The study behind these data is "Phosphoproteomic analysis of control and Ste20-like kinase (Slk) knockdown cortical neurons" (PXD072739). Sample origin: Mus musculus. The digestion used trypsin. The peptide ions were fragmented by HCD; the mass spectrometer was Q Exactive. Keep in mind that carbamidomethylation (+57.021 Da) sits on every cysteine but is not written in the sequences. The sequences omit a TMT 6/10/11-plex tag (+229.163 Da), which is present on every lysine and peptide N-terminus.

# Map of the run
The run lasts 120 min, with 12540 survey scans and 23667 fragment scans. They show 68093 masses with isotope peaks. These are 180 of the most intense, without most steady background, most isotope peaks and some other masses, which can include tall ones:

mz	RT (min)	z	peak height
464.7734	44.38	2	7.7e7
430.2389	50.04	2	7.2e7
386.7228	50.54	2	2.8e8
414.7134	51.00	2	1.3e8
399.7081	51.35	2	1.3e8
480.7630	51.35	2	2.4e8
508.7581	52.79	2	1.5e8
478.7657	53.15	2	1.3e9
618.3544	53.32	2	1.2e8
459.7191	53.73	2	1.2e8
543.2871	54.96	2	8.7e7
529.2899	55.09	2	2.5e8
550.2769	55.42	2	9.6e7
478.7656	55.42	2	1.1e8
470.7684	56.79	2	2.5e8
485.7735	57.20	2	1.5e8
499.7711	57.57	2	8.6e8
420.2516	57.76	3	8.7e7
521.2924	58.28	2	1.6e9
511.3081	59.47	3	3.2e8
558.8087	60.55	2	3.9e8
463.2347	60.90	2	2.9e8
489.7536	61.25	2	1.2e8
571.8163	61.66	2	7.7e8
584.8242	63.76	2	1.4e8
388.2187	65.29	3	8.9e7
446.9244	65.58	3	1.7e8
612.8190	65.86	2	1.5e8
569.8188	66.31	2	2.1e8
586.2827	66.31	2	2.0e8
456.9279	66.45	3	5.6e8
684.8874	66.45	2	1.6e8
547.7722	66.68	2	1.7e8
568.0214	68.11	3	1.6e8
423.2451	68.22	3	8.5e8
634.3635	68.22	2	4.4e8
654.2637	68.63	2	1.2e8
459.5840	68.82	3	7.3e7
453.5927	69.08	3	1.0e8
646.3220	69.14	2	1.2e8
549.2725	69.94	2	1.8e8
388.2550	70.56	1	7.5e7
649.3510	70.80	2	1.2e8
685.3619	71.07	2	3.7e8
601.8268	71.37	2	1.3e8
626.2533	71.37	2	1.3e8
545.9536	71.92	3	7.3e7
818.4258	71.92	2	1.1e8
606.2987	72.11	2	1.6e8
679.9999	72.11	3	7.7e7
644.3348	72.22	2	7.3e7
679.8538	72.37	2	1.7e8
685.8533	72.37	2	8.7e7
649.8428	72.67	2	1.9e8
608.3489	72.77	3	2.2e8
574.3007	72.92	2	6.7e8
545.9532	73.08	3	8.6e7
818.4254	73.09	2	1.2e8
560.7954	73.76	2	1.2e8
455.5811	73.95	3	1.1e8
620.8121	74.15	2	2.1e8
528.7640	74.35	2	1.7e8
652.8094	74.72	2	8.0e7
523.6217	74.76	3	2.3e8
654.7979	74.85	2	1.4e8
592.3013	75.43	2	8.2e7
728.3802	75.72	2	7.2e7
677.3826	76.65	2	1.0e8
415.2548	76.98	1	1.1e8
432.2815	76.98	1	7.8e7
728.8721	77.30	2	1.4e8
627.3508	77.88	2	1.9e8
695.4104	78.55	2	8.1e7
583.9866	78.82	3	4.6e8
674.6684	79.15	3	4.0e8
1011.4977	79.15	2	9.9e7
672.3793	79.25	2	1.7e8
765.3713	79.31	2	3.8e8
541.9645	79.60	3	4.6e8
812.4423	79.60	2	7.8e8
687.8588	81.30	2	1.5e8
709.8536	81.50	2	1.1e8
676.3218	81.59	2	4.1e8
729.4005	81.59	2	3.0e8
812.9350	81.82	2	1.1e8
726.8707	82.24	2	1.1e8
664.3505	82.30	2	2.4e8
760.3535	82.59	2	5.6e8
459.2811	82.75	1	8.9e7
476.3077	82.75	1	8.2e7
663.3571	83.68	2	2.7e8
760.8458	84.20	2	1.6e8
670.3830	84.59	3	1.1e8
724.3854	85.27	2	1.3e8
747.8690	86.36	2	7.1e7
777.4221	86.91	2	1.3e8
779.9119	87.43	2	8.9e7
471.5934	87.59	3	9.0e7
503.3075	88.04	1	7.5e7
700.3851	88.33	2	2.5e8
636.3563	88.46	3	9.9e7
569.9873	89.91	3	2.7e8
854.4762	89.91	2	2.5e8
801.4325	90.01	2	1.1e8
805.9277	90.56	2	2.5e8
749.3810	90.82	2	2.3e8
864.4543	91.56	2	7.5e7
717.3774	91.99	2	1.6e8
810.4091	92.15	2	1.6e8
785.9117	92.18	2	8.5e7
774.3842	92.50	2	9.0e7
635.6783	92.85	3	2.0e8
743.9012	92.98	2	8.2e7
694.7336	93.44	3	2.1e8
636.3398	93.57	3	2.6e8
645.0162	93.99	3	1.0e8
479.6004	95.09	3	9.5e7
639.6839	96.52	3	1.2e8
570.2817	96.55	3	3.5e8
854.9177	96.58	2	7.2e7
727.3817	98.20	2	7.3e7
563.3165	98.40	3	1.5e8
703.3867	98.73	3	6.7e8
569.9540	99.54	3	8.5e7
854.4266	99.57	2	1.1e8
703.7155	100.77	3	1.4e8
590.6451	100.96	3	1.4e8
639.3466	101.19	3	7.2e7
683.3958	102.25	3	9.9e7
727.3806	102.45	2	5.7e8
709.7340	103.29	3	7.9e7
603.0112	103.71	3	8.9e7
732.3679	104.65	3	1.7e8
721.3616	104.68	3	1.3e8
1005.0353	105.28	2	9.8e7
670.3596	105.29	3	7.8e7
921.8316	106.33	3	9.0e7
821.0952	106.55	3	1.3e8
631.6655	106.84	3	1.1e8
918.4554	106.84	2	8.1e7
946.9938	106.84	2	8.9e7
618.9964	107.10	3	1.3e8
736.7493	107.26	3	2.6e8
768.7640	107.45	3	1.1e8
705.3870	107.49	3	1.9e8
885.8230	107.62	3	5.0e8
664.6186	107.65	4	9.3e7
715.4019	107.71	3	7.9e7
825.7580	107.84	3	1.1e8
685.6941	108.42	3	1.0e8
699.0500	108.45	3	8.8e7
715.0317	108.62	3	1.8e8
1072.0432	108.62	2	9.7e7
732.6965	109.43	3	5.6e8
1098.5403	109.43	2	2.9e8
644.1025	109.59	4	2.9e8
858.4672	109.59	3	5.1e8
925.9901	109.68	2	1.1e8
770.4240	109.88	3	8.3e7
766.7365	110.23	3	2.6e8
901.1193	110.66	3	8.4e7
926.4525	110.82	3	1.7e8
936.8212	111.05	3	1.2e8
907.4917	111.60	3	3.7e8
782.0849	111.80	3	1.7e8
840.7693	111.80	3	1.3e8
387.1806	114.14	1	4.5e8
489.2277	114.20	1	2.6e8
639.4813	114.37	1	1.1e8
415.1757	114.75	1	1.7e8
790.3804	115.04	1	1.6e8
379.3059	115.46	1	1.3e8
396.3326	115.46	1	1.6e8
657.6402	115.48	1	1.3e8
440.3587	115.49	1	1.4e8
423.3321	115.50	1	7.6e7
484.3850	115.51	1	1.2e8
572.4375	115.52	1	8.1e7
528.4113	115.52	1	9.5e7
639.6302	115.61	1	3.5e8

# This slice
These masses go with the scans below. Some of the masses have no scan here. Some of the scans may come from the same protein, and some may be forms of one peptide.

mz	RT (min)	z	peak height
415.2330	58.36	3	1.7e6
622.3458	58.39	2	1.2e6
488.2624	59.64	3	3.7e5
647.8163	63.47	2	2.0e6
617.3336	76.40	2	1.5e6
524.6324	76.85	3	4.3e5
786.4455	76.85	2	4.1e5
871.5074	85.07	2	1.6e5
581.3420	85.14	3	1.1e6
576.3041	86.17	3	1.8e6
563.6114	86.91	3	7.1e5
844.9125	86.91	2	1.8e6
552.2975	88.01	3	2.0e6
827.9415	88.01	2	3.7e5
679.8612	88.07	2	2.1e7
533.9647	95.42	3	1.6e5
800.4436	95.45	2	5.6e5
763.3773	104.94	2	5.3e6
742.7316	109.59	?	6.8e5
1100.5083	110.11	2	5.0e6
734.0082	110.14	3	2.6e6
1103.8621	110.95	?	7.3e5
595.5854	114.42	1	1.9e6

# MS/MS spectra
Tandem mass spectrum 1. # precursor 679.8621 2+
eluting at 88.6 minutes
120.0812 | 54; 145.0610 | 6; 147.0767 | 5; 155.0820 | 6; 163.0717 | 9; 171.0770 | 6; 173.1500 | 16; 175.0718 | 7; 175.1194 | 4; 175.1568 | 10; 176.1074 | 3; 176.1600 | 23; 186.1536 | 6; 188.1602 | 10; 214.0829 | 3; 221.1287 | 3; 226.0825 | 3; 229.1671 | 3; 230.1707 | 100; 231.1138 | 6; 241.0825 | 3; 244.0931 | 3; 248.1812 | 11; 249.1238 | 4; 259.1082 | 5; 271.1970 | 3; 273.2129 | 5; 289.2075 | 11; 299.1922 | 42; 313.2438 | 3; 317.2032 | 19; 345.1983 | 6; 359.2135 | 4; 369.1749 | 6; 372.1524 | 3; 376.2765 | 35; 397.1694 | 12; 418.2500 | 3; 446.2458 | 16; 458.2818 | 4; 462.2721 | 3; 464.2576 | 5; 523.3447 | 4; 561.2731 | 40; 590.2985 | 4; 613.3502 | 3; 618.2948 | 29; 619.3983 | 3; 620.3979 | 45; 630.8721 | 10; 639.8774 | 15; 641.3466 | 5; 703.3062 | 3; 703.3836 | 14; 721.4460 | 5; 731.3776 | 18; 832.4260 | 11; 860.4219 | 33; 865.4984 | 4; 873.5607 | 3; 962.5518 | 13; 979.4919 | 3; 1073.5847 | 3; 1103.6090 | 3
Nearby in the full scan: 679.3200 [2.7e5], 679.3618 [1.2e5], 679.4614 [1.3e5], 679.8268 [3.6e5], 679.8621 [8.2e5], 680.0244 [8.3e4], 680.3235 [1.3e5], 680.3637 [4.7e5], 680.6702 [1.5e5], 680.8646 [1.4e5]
Peaks accounted for:
376.2765 → y1 +K
523.3447 → y2 +F
620.3979 → y3 +P
721.4460 → y4 +T
865.4984 → y6 +GS
962.5518 → y7 +P
397.1694 → b1 +S(+79.97)
641.3466 → b5-H3PO4
369.1749 → a1
630.8721 → p-H3PO4²⁺
120.0812 → immonium F
230.1707 → whole tag
Proposed sequence: S(+79.97)PGSTPFK
Confidence: 99%
Source protein: LIM and calponin homology domains-containing protein 1 (Limch1, Q3UH68)

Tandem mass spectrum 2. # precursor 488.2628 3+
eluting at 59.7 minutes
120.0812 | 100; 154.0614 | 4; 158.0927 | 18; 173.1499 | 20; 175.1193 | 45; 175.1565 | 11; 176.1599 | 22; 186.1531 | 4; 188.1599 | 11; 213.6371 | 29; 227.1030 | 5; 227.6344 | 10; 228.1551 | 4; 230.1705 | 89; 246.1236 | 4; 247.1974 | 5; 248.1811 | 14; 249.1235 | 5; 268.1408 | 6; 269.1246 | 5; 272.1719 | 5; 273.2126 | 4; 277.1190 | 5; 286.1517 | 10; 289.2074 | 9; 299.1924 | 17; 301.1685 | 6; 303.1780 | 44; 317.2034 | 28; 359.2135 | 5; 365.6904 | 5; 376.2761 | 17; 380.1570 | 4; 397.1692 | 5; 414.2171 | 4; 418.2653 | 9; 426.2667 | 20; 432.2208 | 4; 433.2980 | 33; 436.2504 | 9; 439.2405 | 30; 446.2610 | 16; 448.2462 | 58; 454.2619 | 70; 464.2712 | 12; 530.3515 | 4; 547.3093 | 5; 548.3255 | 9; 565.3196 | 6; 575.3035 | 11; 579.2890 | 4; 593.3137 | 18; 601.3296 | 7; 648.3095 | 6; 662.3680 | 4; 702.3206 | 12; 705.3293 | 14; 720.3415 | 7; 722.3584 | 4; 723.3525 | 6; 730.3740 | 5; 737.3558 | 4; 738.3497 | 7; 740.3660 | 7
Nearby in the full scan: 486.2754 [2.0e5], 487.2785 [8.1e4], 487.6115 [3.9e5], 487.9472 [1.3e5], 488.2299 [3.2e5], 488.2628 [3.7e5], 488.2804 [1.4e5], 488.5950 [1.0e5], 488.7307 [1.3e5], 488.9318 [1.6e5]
Peaks accounted for:
376.2761 → y1 +K
433.2980 → y2 +G
548.3255 → y3 +N(+0.98)
662.3680 → y4 +N
317.2034 → b1 +S
454.2619 → b2 +H
227.6344 → b2²⁺
601.3296 → b3 +F
301.1685 → b3²⁺
730.3740 → b4 +E
365.6904 → b4²⁺
436.2504 → b2-H2O
289.2074 → a1
426.2667 → a2
120.0812 → immonium F
230.1705 → whole tag
Proposed sequence: SHFEANN(+0.98)GK
Confidence: 98%
Source protein: Leucine--tRNA ligase, cytoplasmic (Lars1, Q8BMJ2)

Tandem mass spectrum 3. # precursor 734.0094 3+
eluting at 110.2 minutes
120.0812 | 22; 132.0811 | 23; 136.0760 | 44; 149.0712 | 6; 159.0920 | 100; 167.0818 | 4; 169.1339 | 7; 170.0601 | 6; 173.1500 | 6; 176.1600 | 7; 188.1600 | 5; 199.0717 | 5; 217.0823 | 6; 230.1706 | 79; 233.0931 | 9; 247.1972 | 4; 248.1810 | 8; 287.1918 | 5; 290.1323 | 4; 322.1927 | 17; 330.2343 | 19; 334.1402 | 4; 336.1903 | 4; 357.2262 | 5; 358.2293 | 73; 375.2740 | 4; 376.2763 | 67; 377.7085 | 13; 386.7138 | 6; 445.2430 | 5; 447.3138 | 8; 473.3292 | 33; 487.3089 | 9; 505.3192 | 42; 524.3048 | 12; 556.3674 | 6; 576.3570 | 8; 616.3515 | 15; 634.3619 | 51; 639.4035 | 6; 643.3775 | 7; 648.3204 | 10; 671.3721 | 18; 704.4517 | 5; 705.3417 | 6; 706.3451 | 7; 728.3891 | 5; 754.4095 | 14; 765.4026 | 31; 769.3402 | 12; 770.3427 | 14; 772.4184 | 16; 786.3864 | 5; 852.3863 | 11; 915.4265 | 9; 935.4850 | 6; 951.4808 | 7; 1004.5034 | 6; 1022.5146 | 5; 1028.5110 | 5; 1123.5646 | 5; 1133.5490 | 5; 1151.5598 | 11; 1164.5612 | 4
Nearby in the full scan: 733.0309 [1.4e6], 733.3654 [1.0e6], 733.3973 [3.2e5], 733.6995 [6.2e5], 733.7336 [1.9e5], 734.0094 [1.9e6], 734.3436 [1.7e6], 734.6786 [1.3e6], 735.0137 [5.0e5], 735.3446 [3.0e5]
Peaks accounted for:
376.2763 → y1 +K
505.3192 → y2 +E
634.3619 → y3 +E
765.4026 → y4 +M
951.4808 → y5 +W
358.2293 → b1 +Q
487.3089 → y2-H2O
616.3515 → y3-H2O
524.3048 → b3-H3PO4
671.3721 → b4-H3PO4
772.4184 → b5-H3PO4
852.3863 → b5-H2O
935.4850 → b6-H3PO4
1022.5146 → b7-H3PO4
1151.5598 → b8-H3PO4
330.2343 → a1
199.0717 → internal SE-H2O
217.0823 → internal SE
120.0812 → immonium F
136.0760 → immonium Y
159.0920 → immonium W
230.1706 → whole tag
Proposed sequence: QPS(+79.97)FTYSEWMEEK
Confidence: 99%
Source protein: Tyrosine-protein phosphatase non-receptor type 5 (Ptpn5, P54830)

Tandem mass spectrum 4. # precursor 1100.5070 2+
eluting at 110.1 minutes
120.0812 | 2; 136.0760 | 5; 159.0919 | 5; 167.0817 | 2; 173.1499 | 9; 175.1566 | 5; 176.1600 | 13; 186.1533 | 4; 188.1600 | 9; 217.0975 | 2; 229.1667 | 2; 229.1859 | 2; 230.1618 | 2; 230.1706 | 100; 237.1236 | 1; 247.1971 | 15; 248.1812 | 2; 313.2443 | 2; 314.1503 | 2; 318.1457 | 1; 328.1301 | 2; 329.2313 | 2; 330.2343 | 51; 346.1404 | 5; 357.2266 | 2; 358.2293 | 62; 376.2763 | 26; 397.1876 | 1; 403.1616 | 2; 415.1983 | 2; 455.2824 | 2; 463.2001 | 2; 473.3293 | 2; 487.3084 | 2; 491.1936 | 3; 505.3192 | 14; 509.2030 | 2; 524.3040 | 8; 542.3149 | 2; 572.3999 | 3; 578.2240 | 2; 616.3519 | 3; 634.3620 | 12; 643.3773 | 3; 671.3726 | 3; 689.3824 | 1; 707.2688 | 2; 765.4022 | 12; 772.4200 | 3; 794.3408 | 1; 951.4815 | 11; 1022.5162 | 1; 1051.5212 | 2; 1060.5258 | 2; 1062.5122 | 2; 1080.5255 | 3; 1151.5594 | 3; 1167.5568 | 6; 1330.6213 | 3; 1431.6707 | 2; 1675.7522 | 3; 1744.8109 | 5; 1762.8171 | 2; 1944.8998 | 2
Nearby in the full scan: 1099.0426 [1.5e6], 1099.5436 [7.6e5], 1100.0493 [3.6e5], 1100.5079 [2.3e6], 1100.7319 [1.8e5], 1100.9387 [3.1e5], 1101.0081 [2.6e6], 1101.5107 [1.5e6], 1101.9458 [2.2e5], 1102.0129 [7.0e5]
Same neutral mass as scan 3, in a different charge state and at about the same time. A modification may sit on another residue here, which would move the fragments between the two sites. Recurring here: scan 3's b1, y1, y2, y3, y4 and y5.
Peaks accounted for:
376.2763 → y1 +K
505.3192 → y2 +E
634.3620 → y3 +E
765.4022 → y4 +M
951.4815 → y5 +W
1080.5255 → y6 +E
1167.5568 → y7 +S
1330.6213 → y8 +Y
358.2293 → b1 +Q
455.2824 → b2 +P
542.3149 → b3 +S
689.3824 → b4 +F
487.3084 → y2-H2O
616.3519 → y3-H2O
1062.5122 → y6-H2O
1744.8109 → y12-H3PO4
524.3040 → b3-H2O
671.3726 → b4-H2O
772.4200 → b5-H3PO4
1022.5162 → b7-H3PO4
1151.5594 → b8-H3PO4
330.2343 → a1
1051.5212 → p-H3PO4²⁺
403.1616 → internal SEW
120.0812 → immonium F
136.0760 → immonium Y
159.0919 → immonium W
230.1706 → whole tag
Proposed sequence: QPSFT(+79.97)YSEWMEEK
Confidence: 90%
Could also be: QPS(+79.97)FTYSEWMEEK (10%)
Positional isomers that this scan does not fully resolve.
Source protein: Tyrosine-protein phosphatase non-receptor type 5 (Ptpn5, P54830)

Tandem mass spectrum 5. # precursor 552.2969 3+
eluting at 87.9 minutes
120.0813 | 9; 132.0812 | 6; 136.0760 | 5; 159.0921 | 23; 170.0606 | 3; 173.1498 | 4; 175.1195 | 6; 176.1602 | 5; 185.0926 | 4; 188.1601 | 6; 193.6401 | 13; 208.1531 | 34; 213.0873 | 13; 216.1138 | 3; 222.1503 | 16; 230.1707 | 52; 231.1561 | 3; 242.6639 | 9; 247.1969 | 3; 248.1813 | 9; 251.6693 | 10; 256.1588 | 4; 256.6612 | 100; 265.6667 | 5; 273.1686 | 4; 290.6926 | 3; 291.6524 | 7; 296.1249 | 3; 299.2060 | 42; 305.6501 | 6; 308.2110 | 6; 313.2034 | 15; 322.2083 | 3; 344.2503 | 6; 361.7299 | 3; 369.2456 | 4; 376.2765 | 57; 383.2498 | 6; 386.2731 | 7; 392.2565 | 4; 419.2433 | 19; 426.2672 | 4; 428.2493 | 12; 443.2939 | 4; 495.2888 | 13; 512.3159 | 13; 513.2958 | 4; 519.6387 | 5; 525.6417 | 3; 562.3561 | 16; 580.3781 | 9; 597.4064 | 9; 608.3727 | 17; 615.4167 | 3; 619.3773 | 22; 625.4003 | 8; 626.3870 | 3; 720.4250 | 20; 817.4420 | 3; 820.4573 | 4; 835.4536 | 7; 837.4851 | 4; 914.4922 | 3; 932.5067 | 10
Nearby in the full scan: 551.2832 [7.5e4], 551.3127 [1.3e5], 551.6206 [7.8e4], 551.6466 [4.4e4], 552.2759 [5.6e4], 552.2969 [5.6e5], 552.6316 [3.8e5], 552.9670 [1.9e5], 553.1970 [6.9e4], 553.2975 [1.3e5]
Peaks accounted for:
376.2765 → y1 +K
562.3561 → y2 +W
619.3773 → y3 +G
720.4250 → y4 +T
835.4536 → y5 +D
932.5067 → y6 +P
386.2731 → b1 +R
193.6401 → b1²⁺
443.2939 → b2 +G
222.1503 → b2²⁺
305.6501 → b3²⁺ +S(+79.97)
273.1686 → y2-NH3²⁺
817.4420 → y5-H2O
914.4922 → y6-H2O
426.2672 → b2-NH3
512.3159 → b3-H3PO4
256.6612 → b3-H3PO4²⁺
625.4003 → b4-H3PO4
313.2034 → b4-H3PO4²⁺
361.7299 → b5-H3PO4²⁺
837.4851 → b6-H3PO4
419.2433 → b6-H3PO4²⁺
519.6387 → p-H3PO4³⁺
185.0926 → internal PD-CO
213.0873 → internal PD
159.0921 → immonium W
230.1707 → whole tag
Proposed sequence: RGS(+79.97)LPDTGWK
Confidence: 99%
Source protein: Low-density lipoprotein receptor-related protein 4 (Lrp4, Q8VI56)

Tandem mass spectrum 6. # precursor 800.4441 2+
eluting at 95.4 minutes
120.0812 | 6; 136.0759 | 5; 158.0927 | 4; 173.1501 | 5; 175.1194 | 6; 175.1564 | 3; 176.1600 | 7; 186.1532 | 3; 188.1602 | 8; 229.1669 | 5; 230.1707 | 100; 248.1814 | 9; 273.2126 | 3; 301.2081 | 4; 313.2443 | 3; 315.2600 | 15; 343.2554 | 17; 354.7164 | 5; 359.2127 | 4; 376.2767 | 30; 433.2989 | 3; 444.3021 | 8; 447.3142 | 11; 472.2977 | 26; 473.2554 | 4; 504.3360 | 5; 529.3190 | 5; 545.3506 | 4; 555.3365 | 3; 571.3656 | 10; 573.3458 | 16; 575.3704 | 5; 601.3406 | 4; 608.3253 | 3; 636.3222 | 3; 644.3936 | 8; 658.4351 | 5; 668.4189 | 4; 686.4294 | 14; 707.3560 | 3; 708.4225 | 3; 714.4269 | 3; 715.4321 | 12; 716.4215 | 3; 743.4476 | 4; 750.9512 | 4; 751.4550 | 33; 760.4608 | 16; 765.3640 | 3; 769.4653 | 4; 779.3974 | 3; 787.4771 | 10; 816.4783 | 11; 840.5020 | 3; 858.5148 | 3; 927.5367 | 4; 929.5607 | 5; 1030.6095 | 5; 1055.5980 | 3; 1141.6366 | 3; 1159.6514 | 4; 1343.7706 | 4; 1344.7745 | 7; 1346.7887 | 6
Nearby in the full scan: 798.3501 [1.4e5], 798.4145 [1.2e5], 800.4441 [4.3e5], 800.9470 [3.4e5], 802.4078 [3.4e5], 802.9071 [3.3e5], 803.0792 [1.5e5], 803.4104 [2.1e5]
Peaks accounted for:
376.2767 → y1 +K
447.3142 → y2 +A
575.3704 → y3 +Q
343.2554 → b1 +L
472.2977 → b2 +E
573.3458 → b3 +T
686.4294 → b4 +L
787.4771 → b5 +T
858.5148 → b6 +A
644.3936 → y4-H3PO4
715.4321 → y5-H3PO4
816.4783 → y6-H3PO4
929.5607 → y7-H3PO4
1030.6095 → y8-H3PO4
1159.6514 → y9-H3PO4
555.3365 → b3-H2O
668.4189 → b4-H2O
769.4653 → b5-H2O
840.5020 → b6-H2O
927.5367 → b7-H3PO4
1055.5980 → b8-H3PO4
315.2600 → a1
444.3021 → a2
545.3506 → a3
658.4351 → a4
751.4550 → p-H3PO4²⁺
230.1707 → whole tag
Proposed sequence: LETLTAS(+79.97)QAK
Confidence: 99%
Source protein: Acyl-CoA-binding domain-containing protein 5 (Acbd5, Q5XG73)

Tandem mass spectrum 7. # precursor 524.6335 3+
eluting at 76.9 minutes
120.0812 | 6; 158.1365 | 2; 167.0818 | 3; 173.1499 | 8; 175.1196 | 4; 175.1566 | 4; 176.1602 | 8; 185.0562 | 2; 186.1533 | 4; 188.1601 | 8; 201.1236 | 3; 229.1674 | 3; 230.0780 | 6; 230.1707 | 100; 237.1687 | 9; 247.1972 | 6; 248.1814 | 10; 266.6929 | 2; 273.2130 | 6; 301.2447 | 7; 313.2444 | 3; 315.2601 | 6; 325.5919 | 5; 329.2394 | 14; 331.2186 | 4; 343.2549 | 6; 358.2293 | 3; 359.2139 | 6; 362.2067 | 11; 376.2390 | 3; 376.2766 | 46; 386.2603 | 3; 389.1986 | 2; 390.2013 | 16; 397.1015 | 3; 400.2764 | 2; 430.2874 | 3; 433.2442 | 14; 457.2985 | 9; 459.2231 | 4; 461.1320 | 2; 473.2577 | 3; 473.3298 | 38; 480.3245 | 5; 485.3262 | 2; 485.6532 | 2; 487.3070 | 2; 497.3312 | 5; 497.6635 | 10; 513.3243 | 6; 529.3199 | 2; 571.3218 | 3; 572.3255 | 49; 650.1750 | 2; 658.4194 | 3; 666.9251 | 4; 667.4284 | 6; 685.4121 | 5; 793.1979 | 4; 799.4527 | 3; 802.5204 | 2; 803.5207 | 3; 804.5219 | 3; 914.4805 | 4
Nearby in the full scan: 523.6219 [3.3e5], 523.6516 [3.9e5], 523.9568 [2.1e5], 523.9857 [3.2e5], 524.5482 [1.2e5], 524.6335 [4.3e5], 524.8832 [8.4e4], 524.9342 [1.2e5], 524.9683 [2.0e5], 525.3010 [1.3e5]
Peaks accounted for:
376.2766 → y1 +K
473.3298 → y2 +P
237.1687 → y2²⁺
329.2394 → b1 +V
457.2985 → b2 +Q
572.3255 → b3 +D
685.4121 → b4 +I
799.4527 → b5 +N
914.4805 → b6 +D
301.2447 → a1
230.1707 → whole tag
Proposed sequence: VQDINDNAPK
Confidence: 99%
Source protein: Cadherin 18 (Cdh18, E9Q9Q6)

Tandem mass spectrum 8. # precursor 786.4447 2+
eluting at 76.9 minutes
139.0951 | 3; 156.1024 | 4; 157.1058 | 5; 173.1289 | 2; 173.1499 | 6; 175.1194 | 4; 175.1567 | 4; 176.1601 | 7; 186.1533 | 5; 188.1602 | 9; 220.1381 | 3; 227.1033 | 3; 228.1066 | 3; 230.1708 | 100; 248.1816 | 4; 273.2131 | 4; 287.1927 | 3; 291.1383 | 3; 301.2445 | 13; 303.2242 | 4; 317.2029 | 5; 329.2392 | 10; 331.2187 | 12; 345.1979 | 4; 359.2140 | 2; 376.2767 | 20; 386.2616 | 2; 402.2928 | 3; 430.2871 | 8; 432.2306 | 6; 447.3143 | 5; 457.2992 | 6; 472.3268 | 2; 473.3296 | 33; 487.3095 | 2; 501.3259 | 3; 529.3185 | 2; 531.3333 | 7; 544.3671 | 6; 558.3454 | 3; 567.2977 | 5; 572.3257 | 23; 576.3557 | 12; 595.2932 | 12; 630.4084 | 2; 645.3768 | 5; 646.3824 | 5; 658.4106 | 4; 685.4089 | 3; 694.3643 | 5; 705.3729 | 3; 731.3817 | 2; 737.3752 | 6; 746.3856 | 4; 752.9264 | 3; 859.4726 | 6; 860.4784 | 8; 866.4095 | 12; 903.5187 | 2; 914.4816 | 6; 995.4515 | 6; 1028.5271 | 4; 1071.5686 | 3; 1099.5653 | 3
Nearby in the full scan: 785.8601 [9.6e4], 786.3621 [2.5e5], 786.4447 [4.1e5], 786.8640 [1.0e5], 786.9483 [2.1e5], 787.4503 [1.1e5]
The same neutral mass as scan 7, at another charge and at about the same time. Recurring here: scan 7's b1, b2, b3, b4, b6, y1 and y2.
Peaks accounted for:
376.2767 → y1 +K
473.3296 → y2 +P
544.3671 → y3 +A
658.4106 → y4 +N
329.2392 → b1 +V
457.2992 → b2 +Q
572.3257 → b3 +D
685.4089 → b4 +I
914.4816 → b6 +ND
1028.5271 → b7 +N
1099.5653 → b8 +A
301.2445 → a1
1071.5686 → a8
230.1708 → whole tag
Proposed sequence: VQDINDNAPK
Confidence: 99%
Source protein: Cadherin 18 (Cdh18, E9Q9Q6)

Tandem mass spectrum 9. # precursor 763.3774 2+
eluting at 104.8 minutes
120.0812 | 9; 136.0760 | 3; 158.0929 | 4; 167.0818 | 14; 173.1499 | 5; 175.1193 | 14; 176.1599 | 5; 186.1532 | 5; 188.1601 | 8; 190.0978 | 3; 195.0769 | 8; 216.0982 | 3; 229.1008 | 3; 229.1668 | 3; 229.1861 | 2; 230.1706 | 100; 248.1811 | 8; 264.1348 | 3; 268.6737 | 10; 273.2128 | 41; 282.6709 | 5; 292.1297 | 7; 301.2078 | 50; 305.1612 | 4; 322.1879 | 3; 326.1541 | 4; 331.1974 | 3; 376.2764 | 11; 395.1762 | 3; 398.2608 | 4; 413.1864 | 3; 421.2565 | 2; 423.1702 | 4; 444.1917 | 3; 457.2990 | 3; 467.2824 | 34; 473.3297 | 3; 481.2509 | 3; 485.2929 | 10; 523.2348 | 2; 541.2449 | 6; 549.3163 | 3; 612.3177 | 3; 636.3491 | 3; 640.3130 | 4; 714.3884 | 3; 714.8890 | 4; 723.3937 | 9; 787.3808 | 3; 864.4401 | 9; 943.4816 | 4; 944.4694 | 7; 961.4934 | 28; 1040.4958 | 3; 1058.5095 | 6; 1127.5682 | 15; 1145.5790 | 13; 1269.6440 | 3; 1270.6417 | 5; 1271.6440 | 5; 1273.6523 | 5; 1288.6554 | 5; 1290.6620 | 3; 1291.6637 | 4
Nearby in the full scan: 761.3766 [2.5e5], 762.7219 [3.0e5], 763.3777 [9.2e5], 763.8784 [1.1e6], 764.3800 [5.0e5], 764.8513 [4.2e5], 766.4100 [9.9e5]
Peaks accounted for:
175.1193 → y1 +R
322.1879 → y2 +F
421.2565 → y3 +V
549.3163 → y4 +Q
636.3491 → y5 +S
864.4401 → y7 +PM
961.4934 → y8 +P
481.2509 → y8²⁺
301.2078 → b1 +A
398.2608 → b2 +P
158.0929 → y1-NH3
305.1612 → y2-NH3
943.4816 → y8-H2O
944.4694 → y8-NH3
1127.5682 → y10-H3PO4
467.2824 → b3-H3PO4
273.2128 → a1
714.3884 → p-H3PO4²⁺
216.0982 → internal SQ
229.1008 → internal PM
326.1541 → internal PPM
413.1864 → internal PPMS
444.1917 → internal PMSQ
541.2449 → internal PPMSQ
640.3130 → internal PPMSQV
120.0812 → immonium F
230.1706 → whole tag
714.8890 → p-H3PO4²⁺ M+1
Proposed sequence: APS(+79.97)PPMSQVFR
Confidence: 99%
Source protein: Eukaryotic translation initiation factor 4E transporter (Eif4enif1, Q9EST3)

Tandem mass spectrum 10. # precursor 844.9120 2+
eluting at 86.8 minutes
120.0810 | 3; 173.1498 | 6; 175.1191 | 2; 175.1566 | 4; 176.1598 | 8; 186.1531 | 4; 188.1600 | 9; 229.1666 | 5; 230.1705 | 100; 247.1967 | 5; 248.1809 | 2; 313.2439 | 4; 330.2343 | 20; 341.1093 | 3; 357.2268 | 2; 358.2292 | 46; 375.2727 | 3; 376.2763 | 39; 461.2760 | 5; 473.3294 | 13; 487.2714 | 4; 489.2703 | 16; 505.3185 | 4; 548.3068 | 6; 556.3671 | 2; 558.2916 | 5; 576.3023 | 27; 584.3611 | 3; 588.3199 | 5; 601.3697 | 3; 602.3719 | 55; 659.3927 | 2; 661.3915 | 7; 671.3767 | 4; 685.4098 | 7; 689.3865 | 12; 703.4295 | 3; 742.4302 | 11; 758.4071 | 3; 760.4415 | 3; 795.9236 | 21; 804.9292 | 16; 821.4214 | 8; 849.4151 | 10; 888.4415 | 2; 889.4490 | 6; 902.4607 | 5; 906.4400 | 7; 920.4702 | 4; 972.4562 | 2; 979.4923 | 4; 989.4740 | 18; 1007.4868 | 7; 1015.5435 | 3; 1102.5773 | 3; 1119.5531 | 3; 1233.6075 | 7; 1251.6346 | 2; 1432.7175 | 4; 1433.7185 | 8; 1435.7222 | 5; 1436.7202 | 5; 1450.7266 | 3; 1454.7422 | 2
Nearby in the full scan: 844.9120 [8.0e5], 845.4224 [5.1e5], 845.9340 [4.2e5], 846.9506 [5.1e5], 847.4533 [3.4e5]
Peaks accounted for:
376.2763 → y1 +K
505.3185 → y2 +E
602.3719 → y3 +P
358.2292 → b1 +Q
489.2703 → b2 +M
576.3023 → b3 +S
689.3865 → b4 +L
849.4151 → b5 +C
906.4400 → b6 +G
584.3611 → y3-H2O
685.4098 → y4-H3PO4
742.4302 → y5-H3PO4
902.4607 → y6-H3PO4
1015.5435 → y7-H3PO4
1102.5773 → y8-H3PO4
1233.6075 → y9-H3PO4
558.2916 → b3-H2O
671.3767 → b4-H2O
989.4740 → b7-H3PO4
330.2343 → a1
461.2760 → a2
548.3068 → a3
661.3915 → a4
821.4214 → a5
795.9236 → p-H3PO4²⁺
230.1705 → whole tag
Proposed sequence: QMSLCGT(+79.97)PEK
Confidence: 99%
Source protein: Ubiquitin carboxyl-terminal hydrolase 24 (Usp24, B1AY13)

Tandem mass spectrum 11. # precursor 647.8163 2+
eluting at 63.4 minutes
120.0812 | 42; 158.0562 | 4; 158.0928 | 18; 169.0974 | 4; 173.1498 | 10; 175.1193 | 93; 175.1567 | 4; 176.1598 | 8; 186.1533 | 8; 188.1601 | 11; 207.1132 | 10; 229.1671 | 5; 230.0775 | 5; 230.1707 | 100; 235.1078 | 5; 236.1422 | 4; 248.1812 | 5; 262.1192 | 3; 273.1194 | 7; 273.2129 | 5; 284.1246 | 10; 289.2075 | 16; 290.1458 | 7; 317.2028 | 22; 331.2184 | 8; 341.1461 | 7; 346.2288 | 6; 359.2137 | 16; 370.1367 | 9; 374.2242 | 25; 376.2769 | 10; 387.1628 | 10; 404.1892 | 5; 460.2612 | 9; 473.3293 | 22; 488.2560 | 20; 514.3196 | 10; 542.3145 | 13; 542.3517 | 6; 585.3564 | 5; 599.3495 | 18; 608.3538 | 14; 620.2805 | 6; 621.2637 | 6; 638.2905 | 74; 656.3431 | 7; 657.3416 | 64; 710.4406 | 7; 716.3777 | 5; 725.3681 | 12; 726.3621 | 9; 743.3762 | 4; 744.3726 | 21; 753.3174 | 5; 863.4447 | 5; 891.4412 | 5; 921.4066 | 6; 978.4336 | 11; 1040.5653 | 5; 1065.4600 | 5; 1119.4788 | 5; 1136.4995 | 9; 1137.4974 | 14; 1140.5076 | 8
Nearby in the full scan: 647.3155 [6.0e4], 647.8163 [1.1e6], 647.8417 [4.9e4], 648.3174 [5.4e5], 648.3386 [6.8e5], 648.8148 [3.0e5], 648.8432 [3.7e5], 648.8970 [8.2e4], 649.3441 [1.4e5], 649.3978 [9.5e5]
Peaks accounted for:
175.1193 → y1 +R
290.1458 → y2 +D
404.1892 → y3 +N
638.2905 → y5 +SF
753.3174 → y6 +D
921.4066 → y8 +PA
978.4336 → y9 +G
317.2028 → b1 +S
374.2242 → b2 +G
542.3145 → b4 +PA
657.3416 → b5 +D
744.3726 → b6 +S
891.4412 → b7 +F
158.0928 → y1-NH3
273.1194 → y2-NH3
387.1628 → y3-NH3
620.2805 → y5-H2O
621.2637 → y5-NH3
726.3621 → b6-H2O
289.2075 → a1
346.2288 → a2
514.3196 → a4
716.3777 → a6
863.4447 → a7
169.0974 → internal PA
207.1132 → internal SF-CO
230.0775 → internal ND
235.1078 → internal SF
262.1192 → internal FN
284.1246 → internal PAD
341.1461 → internal GPAD
120.0812 → immonium F
230.1707 → whole tag
Proposed sequence: SGPADSFNDR
Confidence: 99%
Source protein: Leucine--tRNA ligase, cytoplasmic (Lars1, Q8BMJ2)

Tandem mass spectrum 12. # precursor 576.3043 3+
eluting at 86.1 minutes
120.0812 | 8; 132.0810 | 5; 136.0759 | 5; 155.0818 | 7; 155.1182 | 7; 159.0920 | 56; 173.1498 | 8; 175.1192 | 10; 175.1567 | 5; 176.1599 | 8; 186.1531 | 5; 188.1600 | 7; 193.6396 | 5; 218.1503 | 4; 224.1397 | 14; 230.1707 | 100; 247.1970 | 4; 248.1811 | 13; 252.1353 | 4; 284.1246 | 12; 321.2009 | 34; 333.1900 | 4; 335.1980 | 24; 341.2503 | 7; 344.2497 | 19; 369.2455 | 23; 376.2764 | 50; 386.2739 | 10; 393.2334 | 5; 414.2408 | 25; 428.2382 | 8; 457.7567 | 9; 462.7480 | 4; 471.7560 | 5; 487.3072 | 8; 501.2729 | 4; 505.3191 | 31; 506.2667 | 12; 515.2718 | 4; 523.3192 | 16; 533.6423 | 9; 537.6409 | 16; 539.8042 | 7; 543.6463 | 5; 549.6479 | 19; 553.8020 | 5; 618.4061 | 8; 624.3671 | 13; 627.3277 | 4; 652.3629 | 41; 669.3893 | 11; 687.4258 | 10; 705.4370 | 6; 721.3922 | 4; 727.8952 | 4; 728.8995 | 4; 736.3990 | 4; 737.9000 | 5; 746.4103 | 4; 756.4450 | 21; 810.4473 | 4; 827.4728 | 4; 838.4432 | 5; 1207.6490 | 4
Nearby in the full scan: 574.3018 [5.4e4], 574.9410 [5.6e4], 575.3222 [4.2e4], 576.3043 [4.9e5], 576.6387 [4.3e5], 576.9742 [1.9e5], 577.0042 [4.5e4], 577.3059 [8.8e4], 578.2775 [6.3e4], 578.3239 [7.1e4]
Peaks accounted for:
376.2764 → y1 +K
505.3191 → y2 +E
618.4061 → y3 +L
705.4370 → y4 +S
386.2739 → b1 +R
193.6396 → b1²⁺
669.3893 → b4 +PGE
335.1980 → b4²⁺
428.2382 → b5²⁺ +W
487.3072 → y2-H2O
687.4258 → y4-H2O
523.3192 → b3-NH3
652.3629 → b4-NH3
838.4432 → b5-NH3
462.7480 → b6-H3PO4²⁺
506.2667 → b7-H3PO4²⁺
627.3277 → b9-H3PO4²⁺
543.6463 → p-H3PO4³⁺
284.1246 → internal PGE
159.0920 → immonium W
230.1707 → whole tag
Proposed sequence: RPGEWS(+79.97)SLEK
Confidence: 90%
Could also be: RPGEWSS(+79.97)LEK (5%)
Positional isomers that this scan does not fully resolve.
Source protein: Ubiquitin carboxyl-terminal hydrolase 24 (Usp24, B1AY13)

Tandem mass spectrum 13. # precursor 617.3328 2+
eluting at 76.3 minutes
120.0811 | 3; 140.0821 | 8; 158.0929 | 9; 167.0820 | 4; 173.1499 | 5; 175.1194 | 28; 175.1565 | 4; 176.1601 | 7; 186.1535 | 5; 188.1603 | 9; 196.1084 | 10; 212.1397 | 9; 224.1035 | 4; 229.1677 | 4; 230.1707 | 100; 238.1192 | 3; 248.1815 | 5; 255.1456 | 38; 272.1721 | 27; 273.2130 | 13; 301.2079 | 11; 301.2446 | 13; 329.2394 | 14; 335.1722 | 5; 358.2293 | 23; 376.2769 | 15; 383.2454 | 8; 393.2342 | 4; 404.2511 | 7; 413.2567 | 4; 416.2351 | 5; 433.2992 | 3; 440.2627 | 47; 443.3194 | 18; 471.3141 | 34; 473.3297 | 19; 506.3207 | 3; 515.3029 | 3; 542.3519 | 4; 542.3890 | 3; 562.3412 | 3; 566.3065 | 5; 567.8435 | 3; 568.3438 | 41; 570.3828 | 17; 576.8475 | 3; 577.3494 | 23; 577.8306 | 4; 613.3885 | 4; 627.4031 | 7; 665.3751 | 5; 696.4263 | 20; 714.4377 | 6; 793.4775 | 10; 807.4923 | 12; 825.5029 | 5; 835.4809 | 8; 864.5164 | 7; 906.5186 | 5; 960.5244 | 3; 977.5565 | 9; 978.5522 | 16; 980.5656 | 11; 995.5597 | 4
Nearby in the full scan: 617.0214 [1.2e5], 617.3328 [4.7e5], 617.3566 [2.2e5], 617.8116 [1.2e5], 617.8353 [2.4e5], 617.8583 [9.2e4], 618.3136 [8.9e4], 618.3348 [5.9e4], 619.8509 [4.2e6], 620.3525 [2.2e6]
Peaks accounted for:
175.1194 → y1 +R
272.1721 → y2 +P
440.2627 → y4 +PA
301.2079 → b1 +A
358.2293 → b2 +G
471.3141 → b3 +I
570.3828 → b4 +V
627.4031 → b5 +G
158.0929 → y1-NH3
255.1456 → y2-NH3
566.3065 → y6-H3PO4
665.3751 → y7-H3PO4
835.4809 → y9-H3PO4
696.4263 → b6-H3PO4
793.4775 → b7-H3PO4
864.5164 → b8-H3PO4
273.2130 → a1
443.3194 → a3
542.3890 → a4
568.3438 → p-H3PO4²⁺
230.1707 → whole tag
Proposed sequence: AGIVGS(+79.97)PAPR
Confidence: 99%
Source protein: Testis-specific Y-encoded-like protein 1 (Tspyl1, O88852)

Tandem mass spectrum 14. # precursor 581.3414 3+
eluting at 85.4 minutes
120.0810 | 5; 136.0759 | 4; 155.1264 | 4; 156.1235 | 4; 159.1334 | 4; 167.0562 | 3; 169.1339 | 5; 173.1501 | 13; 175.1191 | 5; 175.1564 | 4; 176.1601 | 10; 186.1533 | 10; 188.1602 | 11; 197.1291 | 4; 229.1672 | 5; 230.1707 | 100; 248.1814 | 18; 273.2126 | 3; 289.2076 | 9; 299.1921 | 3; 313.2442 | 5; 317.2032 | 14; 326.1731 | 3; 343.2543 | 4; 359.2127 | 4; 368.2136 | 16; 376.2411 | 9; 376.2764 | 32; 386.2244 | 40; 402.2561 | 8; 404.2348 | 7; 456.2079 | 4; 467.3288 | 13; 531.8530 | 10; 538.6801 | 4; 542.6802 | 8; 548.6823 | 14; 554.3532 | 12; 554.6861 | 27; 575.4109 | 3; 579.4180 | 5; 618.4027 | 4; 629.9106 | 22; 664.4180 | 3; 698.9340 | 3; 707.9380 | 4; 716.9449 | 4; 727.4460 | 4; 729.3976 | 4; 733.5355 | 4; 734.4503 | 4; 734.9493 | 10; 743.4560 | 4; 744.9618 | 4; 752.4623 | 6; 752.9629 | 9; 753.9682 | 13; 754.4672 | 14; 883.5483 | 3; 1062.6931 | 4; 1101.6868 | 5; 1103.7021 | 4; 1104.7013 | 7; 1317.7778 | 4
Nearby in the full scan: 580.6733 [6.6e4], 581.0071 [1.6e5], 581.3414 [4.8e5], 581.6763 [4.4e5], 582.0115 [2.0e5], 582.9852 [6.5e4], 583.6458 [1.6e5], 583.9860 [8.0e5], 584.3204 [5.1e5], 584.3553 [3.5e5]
Peaks accounted for:
376.2764 → y1 +K
733.5355 → y2 +K
467.3288 → y4²⁺ +SL
1062.6931 → y5 +E
531.8530 → y5²⁺
629.9106 → y7²⁺ +PV
317.2032 → b1 +S
664.4180 → y8-H3PO4²⁺
386.2244 → b2-H3PO4
289.2076 → a1
456.2079 → a2
548.6823 → p-H3PO4³⁺
326.1731 → internal PVE
883.5483 → internal PVESLK
230.1707 → whole tag
Proposed sequence: SS(+79.97)PVESLKK
Confidence: 98%
Source protein: Eukaryotic translation initiation factor 4E transporter (Eif4enif1, Q9EST3)

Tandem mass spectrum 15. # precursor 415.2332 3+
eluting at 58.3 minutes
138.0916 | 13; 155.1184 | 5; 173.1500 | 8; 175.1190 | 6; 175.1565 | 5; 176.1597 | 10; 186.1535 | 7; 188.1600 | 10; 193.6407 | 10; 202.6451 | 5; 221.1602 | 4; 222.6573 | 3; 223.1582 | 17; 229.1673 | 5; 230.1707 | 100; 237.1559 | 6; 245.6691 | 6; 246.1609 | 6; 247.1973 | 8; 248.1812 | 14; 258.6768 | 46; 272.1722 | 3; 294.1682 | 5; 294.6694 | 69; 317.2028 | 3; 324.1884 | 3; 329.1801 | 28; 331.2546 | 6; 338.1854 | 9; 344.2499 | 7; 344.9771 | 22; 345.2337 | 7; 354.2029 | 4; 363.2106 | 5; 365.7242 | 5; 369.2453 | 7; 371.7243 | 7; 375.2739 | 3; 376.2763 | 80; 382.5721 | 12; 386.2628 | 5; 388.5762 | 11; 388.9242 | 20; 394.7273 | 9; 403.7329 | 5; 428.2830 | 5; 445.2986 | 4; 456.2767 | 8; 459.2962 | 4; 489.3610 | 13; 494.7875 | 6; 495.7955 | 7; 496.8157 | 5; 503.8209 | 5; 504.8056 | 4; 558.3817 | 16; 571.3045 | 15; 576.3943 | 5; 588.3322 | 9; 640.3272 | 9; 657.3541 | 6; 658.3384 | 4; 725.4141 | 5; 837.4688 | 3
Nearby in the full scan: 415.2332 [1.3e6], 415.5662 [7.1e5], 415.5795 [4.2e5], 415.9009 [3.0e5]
Peaks accounted for:
175.1190 → y1 +R
272.1722 → y2 +P
193.6407 → b1²⁺ +R
237.1559 → b2²⁺ +S
588.3322 → b3 +D
294.6694 → b3²⁺
338.1854 → b4²⁺ +S
394.7273 → b5²⁺ +L
456.2767 → b2-NH3
571.3045 → b3-NH3
657.3541 → b4-H2O
658.3384 → b4-NH3
329.1801 → b4-H2O²⁺
230.1707 → whole tag
Proposed sequence: RSDSLSPPR
Confidence: 90%
Source protein: LIM and calponin homology domains-containing protein 1 (Limch1, Q3UH68)

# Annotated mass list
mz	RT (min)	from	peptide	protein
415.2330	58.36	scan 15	RSDSLSPPR	Limch1
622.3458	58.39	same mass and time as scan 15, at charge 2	RSDSLSPPR	Limch1
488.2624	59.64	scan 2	SHFEANN(+0.98)GK	Lars1
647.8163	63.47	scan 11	SGPADSFNDR	Lars1
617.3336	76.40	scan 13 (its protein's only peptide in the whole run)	AGIVGS(+79.97)PAPR	Tspyl1 (rests on one peptide)
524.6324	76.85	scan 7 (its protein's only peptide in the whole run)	VQDINDNAPK	Cdh18 (rests on one peptide)
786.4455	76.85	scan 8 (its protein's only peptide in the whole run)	VQDINDNAPK	Cdh18 (rests on one peptide)
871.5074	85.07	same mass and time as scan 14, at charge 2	SS(+79.97)PVESLKK	Eif4enif1
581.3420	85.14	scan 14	SS(+79.97)PVESLKK	Eif4enif1
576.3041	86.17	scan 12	RPGEWS(+79.97)SLEK (site uncertain)	Usp24
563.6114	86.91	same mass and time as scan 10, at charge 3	QMSLCGT(+79.97)PEK	Usp24
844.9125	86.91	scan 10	QMSLCGT(+79.97)PEK	Usp24
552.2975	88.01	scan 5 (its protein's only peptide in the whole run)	RGS(+79.97)LPDTGWK	Lrp4 (rests on one peptide)
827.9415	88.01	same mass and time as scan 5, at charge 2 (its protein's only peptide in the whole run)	RGS(+79.97)LPDTGWK	Lrp4 (rests on one peptide)
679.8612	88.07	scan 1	S(+79.97)PGSTPFK	Limch1
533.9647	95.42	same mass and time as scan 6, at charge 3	LETLTAS(+79.97)QAK	Acbd5
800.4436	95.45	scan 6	LETLTAS(+79.97)QAK	Acbd5
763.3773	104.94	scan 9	APS(+79.97)PPMSQVFR	Eif4enif1
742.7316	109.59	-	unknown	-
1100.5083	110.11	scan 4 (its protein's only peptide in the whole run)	QPSFT(+79.97)YSEWMEEK (site uncertain)	Ptpn5 (rests on one peptide)
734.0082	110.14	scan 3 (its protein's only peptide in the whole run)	QPS(+79.97)FTYSEWMEEK	Ptpn5 (rests on one peptide)
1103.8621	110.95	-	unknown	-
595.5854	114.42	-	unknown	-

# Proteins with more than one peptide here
- Scans 1 and 15: 2 peptides of LIM and calponin homology domains-containing protein 1 (Limch1, Q3UH68). These scans cover residues 187-195 and 757-764 of its 1057 residues.
- Scans 2 and 11: 2 peptides of Leucine--tRNA ligase, cytoplasmic (Lars1, Q8BMJ2). These scans cover residues 788-797 and 959-967 of its 1178 residues.
- Scans 9 and 14: 2 peptides of Eukaryotic translation initiation factor 4E transporter (Eif4enif1, Q9EST3). These scans cover residues 76-84 and 561-571 of its 983 residues.
- Scans 10 and 12: 2 peptides of Ubiquitin carboxyl-terminal hydrolase 24 (Usp24, B1AY13). These scans cover residues 601-610 and 1280-1289 of its 2617 residues.